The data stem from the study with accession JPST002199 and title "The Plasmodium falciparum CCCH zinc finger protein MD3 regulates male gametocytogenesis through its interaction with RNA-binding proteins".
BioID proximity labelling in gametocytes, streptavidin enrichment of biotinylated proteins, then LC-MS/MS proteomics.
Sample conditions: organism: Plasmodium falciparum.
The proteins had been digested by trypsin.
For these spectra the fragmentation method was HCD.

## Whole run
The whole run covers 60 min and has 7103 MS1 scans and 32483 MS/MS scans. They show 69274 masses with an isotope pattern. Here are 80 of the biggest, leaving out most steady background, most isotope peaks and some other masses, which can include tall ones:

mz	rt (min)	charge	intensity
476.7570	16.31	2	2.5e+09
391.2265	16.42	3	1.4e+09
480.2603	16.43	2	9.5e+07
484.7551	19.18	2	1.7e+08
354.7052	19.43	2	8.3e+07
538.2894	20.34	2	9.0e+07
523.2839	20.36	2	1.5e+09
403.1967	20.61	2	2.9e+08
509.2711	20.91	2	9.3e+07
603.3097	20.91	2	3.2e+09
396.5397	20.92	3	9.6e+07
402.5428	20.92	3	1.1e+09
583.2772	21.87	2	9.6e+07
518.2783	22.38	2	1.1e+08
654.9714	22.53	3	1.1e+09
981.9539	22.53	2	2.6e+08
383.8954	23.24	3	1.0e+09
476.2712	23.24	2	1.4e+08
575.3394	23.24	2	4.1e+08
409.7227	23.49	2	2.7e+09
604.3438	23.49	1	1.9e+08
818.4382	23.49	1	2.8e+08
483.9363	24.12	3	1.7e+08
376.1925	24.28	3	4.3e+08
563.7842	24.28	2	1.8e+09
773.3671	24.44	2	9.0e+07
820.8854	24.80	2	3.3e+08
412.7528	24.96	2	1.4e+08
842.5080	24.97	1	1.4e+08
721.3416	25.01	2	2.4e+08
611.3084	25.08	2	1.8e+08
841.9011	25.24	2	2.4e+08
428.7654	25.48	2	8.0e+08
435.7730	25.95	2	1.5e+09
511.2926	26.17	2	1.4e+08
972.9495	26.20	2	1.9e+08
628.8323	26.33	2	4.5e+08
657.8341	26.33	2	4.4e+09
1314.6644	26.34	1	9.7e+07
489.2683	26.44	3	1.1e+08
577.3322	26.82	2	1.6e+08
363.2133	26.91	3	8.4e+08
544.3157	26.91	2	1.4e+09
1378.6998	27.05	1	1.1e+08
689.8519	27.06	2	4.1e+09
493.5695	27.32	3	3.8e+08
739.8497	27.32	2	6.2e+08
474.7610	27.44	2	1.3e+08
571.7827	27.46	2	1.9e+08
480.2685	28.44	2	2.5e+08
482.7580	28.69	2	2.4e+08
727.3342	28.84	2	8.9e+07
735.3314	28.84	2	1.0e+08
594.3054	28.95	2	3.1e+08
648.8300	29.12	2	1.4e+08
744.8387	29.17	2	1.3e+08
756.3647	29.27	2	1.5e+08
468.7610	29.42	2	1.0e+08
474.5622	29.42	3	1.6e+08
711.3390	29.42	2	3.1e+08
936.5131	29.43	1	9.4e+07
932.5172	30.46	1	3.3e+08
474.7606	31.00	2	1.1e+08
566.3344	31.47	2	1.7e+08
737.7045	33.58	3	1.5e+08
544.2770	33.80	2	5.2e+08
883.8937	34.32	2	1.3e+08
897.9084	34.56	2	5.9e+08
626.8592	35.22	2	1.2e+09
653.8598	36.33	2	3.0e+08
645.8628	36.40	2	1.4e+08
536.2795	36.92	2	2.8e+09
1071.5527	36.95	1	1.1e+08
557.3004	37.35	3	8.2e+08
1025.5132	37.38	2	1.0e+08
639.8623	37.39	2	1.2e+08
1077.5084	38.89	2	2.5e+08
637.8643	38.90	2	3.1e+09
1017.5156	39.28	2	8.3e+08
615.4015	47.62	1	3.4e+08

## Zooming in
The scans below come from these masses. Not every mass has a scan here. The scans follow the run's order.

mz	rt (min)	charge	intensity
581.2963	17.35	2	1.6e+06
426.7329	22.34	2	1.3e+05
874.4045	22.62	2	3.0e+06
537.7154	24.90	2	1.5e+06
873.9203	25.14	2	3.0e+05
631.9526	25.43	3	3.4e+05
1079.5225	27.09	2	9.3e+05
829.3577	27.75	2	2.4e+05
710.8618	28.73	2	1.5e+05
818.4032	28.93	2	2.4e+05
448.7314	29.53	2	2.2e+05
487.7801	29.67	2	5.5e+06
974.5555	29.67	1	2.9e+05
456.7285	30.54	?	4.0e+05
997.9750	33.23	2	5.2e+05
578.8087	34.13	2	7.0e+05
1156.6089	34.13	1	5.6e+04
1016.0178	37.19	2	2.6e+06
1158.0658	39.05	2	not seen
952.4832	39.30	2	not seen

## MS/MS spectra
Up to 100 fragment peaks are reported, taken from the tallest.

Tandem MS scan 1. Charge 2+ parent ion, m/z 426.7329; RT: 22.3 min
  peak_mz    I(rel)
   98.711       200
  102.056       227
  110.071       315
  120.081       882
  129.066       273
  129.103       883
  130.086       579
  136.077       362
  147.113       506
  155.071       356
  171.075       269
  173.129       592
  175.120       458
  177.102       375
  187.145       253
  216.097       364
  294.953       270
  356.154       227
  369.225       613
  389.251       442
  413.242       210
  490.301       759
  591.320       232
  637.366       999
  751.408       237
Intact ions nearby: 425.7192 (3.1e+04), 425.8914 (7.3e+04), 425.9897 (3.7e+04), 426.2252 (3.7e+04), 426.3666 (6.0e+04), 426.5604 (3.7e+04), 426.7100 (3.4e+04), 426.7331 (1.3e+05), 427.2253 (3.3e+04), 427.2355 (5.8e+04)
Peak identities: 120.081 (imm(F)), 175.120 (y1+), 216.097 (b2+), 389.251 (y3+), 490.301 (y4+), 637.366 (y5+), 751.408 (y6+)
Candidate sequences: {"TNFTTIR": "almost certain, 99%"}

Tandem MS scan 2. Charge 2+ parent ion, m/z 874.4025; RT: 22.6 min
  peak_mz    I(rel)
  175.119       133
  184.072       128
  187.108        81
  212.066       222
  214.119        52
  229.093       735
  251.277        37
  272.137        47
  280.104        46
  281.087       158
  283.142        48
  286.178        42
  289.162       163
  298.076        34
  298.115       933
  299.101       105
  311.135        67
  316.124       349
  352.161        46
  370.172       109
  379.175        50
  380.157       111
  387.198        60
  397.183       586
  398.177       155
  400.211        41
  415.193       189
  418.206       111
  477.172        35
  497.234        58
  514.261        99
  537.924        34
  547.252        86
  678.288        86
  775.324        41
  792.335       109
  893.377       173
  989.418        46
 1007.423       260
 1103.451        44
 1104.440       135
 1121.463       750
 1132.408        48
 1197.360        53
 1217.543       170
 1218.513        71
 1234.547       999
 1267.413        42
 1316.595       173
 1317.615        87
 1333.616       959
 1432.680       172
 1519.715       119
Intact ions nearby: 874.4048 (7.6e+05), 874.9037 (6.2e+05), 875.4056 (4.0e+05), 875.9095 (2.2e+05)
Peak identities: 175.119 (y1+), 187.108 (internal-SV), 212.066 (b2-NH3+), 229.093 (b2+), 272.137 (y2-NH3+), 286.178 (internal-SVV), 289.162 (y2+), 298.115 (b3-H2O+), 299.101 (b3-NH3+), 316.124 (b3+), 387.198 (a4+), 397.183 (b4-H2O+), 415.193 (b4+), 418.206 (y3+), 497.234 (b5-NH3+), 514.261 (b5+), 547.252 (y4+), 678.288 (y5+), 792.335 (y6+), 893.377 (y7+), 989.418 (y8-H2O+), 1007.423 (y8+), 1103.451 (y9-H2O+), 1104.440 (y9-NH3+), 1121.463 (y9+), 1234.547 (y10+), 1316.595 (y11-NH3+), 1333.616 (y11+), 1432.680 (y12+), 1519.715 (y13+)
Candidate sequences: {"NNSVVLNNTNMEENR": "almost certain, 99%"}

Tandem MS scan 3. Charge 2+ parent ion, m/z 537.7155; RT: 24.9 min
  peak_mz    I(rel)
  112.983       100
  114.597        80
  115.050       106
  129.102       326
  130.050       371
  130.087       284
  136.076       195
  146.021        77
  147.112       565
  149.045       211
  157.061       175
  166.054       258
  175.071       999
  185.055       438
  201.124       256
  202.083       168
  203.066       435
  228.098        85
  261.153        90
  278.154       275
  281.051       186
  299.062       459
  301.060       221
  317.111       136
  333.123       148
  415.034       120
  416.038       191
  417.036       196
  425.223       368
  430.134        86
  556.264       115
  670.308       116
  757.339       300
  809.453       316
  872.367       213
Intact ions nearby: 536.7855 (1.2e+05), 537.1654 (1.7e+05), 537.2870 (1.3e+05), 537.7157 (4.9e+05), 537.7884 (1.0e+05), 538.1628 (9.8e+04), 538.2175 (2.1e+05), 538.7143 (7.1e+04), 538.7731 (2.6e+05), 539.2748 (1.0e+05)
Peak identities: 129.102 (y1-H2O+), 130.087 (y1-NH3+), 147.112 (y1+), 175.071 (a2+), 185.055 (b2-H2O+), 202.083 (internal-SN), 203.066 (b2+), 278.154 (y2+), 317.111 (internal-DSN), 333.123 (internal-SNM), 425.223 (y3+), 556.264 (y4+), 670.308 (y5+), 757.339 (y6+), 872.367 (y7+)
Candidate sequences: {"DSDSNMFMK": "almost certain, 99%"}

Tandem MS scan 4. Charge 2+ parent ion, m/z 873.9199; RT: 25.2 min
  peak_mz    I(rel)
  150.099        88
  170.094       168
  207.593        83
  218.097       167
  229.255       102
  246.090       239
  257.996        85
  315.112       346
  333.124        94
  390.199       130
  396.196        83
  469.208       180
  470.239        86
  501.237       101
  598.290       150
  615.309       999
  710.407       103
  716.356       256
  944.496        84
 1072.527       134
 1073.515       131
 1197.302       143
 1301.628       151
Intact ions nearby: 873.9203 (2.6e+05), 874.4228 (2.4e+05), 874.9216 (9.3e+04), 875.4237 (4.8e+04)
Peak identities: 218.097 (a2+), 246.090 (b2+), 315.112 (b3-H2O+), 333.124 (b3+), 390.199 (y3+), 615.309 (y5+), 716.356 (y6+), 1072.527 (y9+), 1301.628 (y11+)
Candidate sequences: {"NMSLTQENITPQNEK": "almost certain, 99%"}

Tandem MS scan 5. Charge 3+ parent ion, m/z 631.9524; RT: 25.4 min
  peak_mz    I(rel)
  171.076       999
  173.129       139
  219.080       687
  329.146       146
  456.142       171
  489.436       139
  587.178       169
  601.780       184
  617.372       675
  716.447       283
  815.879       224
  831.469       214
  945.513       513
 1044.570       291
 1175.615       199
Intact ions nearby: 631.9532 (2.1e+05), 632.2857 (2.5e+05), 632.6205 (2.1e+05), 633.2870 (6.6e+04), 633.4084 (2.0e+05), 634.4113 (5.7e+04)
Peak identities: 219.080 (a2+), 329.146 (internal-VND), 587.178 (b5-H2O+), 617.372 (y5+), 716.447 (y6+), 815.879 (y14-NH3++), 831.469 (y7+), 945.513 (y8+), 1044.570 (y9+), 1175.615 (y10+)
Candidate sequences: {"DMQDDNMVNDVSINRK": "highly likely, 90%"}

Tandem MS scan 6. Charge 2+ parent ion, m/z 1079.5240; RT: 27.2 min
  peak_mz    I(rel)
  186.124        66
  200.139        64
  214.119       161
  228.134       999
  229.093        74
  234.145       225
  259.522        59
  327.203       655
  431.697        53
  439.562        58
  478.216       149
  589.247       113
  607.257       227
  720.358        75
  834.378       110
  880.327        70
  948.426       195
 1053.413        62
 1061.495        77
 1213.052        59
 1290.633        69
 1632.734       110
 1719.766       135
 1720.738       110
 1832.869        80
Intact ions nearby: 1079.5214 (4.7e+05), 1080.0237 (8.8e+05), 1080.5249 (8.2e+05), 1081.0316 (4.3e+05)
Peak identities: 186.124 (internal-NV-CO), 200.139 (a2+), 214.119 (internal-NV), 228.134 (b2+), 229.093 (internal-NN), 234.145 (y2+), 327.203 (b3+), 478.216 (y4+), 589.247 (y5-H2O+), 607.257 (y5+), 834.378 (y7+), 948.426 (y8+)
Candidate sequences: {"INVISNNNNNINNIEEDSK": "highly likely, 90%"}

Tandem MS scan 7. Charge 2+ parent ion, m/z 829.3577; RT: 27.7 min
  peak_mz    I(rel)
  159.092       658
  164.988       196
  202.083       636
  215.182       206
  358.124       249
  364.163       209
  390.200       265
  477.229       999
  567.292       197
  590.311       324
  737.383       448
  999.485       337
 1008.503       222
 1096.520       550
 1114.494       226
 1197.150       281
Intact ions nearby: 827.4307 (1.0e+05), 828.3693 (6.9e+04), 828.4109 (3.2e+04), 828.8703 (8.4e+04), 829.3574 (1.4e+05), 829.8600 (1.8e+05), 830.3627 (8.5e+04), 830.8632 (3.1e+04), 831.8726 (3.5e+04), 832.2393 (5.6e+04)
Peak identities: 202.083 (b2+), 390.200 (y3+), 477.229 (y4+), 590.311 (y5+), 737.383 (y6+), 999.485 (y8+), 1114.494 (y9+)
Candidate sequences: {"SNNNNDDFFISNEK": "almost certain, 99%"}

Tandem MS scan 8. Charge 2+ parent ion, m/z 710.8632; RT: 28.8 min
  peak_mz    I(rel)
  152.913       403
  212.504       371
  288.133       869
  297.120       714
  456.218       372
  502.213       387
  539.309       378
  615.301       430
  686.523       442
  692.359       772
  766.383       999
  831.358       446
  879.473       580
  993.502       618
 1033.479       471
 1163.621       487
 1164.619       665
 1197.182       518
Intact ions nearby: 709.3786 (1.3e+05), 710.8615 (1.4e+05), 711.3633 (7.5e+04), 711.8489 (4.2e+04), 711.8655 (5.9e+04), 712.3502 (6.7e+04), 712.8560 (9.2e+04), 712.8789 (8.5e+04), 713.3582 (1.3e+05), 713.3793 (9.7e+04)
Peak identities: 297.120 (b3-H2O+), 766.383 (y6+), 879.473 (y7+), 993.502 (y8+), 1163.621 (y10+), 1164.619 (y10+ isotope)
Candidate sequences: {"EQGLNITNVYNR": "highly likely, 90%"}

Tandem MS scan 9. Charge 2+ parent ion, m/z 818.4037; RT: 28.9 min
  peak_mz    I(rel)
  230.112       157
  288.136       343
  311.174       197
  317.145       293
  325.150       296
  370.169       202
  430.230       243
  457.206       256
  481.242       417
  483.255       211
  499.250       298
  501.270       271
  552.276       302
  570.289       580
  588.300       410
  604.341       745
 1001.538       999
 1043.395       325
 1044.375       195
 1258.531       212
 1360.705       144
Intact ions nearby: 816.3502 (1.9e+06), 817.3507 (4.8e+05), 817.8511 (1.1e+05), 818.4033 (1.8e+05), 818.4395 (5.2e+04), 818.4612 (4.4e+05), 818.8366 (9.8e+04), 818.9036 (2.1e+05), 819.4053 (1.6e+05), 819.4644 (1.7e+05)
Peak identities: -
Candidate sequences: not identified

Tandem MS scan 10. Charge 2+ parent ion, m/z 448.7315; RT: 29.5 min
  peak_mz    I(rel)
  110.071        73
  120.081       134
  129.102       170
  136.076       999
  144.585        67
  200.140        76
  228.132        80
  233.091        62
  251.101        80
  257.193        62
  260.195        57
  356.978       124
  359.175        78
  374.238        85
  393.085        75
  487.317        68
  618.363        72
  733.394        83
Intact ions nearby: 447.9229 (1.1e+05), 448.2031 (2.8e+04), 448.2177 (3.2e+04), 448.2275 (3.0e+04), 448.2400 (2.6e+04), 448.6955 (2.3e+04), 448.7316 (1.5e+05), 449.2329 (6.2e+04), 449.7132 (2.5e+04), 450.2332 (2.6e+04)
Peak identities: 129.102 (y1-H2O+), 136.076 (imm(Y)), 200.140 (internal-LN-CO), 228.132 (internal-LN), 251.101 (a2+), 260.195 (y2+), 359.175 (internal-MLN), 374.238 (y3+), 487.317 (y4+), 618.363 (y5+), 733.394 (y6+)
Candidate sequences: {"YDMLNIK": "almost certain, 99%"}

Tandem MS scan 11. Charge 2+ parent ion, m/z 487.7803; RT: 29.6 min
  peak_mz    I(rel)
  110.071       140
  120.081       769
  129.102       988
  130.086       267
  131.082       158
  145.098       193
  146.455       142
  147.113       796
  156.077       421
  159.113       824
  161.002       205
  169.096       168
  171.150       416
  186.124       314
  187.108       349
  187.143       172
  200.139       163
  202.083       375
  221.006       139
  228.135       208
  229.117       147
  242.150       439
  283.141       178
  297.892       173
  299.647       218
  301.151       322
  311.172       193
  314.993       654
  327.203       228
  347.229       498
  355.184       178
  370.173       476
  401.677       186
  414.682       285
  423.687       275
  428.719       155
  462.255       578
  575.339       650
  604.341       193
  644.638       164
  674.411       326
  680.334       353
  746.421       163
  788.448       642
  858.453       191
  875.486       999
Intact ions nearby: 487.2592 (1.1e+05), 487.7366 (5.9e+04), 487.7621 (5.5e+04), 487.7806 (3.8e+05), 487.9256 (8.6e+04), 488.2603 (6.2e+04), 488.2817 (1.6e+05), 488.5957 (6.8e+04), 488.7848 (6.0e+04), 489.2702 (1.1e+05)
Peak identities: 129.102 (y1-H2O+), 130.086 (y1-NH3+), 147.113 (y1+), 159.113 (a2+), 169.096 (b2-H2O+), 187.108 (b2+), 202.083 (internal-SN), 229.117 (internal-LD), 283.141 (b3-H2O+), 301.151 (b3+), 327.203 (internal-NVL), 347.229 (y3+), 462.255 (y4+), 575.339 (y5+), 674.411 (y6+), 788.448 (y7+), 858.453 (y8-NH3+), 875.486 (y8+)
Candidate sequences: {"VSNVLDSLK": "almost certain, 99%"}

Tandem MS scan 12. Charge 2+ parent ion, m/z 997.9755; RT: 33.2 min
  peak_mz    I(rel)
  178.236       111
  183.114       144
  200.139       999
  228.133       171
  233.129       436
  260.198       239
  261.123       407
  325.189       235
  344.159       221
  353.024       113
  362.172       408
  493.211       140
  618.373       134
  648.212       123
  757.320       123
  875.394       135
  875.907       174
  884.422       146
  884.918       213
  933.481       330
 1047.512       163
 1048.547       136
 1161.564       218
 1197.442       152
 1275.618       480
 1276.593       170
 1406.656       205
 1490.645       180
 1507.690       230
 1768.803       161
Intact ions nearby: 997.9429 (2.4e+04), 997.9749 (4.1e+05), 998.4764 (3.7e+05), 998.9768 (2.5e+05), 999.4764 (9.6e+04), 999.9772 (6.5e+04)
Peak identities: 200.139 (a2+), 228.133 (b2+), 233.129 (internal-PY-CO), 260.198 (y2+), 261.123 (internal-PY), 325.189 (b3+), 344.159 (internal-PYT-H2O), 362.172 (internal-PYT), 493.211 (internal-PYTM), 618.373 (y5+), 875.394 (y15-H2O++), 875.907 (y15-NH3++), 884.422 (y15++), 884.918 (y15++ isotope), 933.481 (y8+), 1047.512 (y9+), 1161.564 (y10+), 1275.618 (y11+), 1406.656 (y12+), 1490.645 (y13-NH3+), 1507.690 (y13+)
Candidate sequences: {"NLPYTMNNNSNNNMLLK": "almost certain, 99%"}

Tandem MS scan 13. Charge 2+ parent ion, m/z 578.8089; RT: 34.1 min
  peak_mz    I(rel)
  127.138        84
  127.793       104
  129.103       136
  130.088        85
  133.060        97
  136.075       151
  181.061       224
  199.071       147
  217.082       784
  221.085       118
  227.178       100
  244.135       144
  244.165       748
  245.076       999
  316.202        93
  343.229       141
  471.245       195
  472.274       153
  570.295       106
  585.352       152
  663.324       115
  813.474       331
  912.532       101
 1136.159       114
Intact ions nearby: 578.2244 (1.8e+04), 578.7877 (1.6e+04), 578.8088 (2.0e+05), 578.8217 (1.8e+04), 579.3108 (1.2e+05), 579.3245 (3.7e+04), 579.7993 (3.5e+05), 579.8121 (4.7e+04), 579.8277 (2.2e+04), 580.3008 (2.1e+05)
Peak identities: 129.103 (y1-H2O+), 130.088 (y1-NH3+), 217.082 (a2+), 244.165 (y2+), 245.076 (b2+), 343.229 (y3+), 471.245 (internal-DILE), 472.274 (y4+), 570.295 (precursor-NH3++), 585.352 (y5+), 813.474 (y7+), 912.532 (y8+)
Candidate sequences: {"DEVDILEVPK": "almost certain, 99%"}

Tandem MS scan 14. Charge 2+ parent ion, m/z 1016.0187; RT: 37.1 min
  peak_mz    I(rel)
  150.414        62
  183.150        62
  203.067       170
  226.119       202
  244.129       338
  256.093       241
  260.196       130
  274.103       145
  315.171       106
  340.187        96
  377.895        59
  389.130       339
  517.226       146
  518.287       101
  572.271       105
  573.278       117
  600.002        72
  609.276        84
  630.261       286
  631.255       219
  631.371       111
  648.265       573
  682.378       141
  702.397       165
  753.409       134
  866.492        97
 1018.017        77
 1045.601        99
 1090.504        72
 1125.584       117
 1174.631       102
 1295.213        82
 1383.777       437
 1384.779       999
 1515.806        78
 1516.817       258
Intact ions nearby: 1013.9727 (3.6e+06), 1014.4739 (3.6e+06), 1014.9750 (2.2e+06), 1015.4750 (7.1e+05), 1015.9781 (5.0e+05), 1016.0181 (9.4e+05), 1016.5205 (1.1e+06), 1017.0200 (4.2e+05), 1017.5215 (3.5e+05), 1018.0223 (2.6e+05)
Peak identities: 203.067 (b2+), 244.129 (internal-DK), 256.093 (b3-H2O+), 260.196 (y2+), 274.103 (b3+), 340.187 (internal-PLE), 389.130 (b4+), 517.226 (b5+), 518.287 (y4+), 630.261 (b6-H2O+), 631.371 (y5+), 648.265 (b6+), 682.378 (internal-PLETQL), 702.397 (y6+), 1383.777 (y12+)
Candidate sequences: {"DSADKMPLETQLAIEEIK": "more likely than not, 70%", "DSADKMPLETQLALEEIK": "less likely, 30%"}

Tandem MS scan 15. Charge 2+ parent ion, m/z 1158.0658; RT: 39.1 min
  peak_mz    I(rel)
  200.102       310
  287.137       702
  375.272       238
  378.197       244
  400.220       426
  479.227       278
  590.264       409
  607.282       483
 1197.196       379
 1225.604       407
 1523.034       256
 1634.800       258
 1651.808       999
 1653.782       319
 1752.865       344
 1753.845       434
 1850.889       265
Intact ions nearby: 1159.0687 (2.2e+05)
Peak identities: 200.102 (internal-QA), 287.137 (internal-SQA), 400.220 (b4+), 479.227 (y4+), 590.264 (y5-NH3+), 607.282 (y5+), 1225.604 (y10+), 1634.800 (y14-NH3+), 1651.808 (y14+), 1752.865 (y15+)
Candidate sequences: {"ISQAYTPTLDDYNLIQNMSK": "highly likely, 90%"}

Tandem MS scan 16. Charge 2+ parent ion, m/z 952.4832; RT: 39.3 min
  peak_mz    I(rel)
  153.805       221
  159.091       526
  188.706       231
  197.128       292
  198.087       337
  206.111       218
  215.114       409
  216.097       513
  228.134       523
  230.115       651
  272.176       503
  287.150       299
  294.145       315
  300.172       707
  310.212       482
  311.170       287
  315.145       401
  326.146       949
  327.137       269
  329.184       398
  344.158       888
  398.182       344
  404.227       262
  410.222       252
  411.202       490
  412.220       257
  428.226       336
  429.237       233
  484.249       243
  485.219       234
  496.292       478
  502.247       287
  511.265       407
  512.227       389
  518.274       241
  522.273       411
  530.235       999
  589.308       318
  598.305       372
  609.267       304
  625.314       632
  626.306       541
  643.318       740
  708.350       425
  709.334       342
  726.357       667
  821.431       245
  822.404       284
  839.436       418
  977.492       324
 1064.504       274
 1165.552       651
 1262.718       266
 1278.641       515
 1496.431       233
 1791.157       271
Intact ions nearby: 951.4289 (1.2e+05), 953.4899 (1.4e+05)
Peak identities: -
Candidate sequences: no peptide assigned

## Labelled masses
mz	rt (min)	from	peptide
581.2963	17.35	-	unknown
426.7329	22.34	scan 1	TNFTTIR
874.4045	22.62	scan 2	NNSVVLNNTNMEENR
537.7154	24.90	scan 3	DSDSNMFMK
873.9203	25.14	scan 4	NMSLTQENITPQNEK
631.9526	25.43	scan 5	DMQDDNMVNDVSINRK
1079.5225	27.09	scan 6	INVISNNNNNINNIEEDSK
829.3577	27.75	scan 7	SNNNNDDFFISNEK
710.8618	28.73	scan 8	EQGLNITNVYNR
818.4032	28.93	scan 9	unknown
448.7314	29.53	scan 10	YDMLNIK
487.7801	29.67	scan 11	VSNVLDSLK
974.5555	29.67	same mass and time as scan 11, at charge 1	VSNVLDSLK
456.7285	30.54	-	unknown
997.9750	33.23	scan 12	NLPYTMNNNSNNNMLLK
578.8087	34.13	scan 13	DEVDILEVPK
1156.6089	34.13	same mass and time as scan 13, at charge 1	DEVDILEVPK
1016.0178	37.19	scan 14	DSADKMPLETQLAIEEIK (I or L uncertain)
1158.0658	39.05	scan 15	ISQAYTPTLDDYNLIQNMSK
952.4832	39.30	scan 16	unknown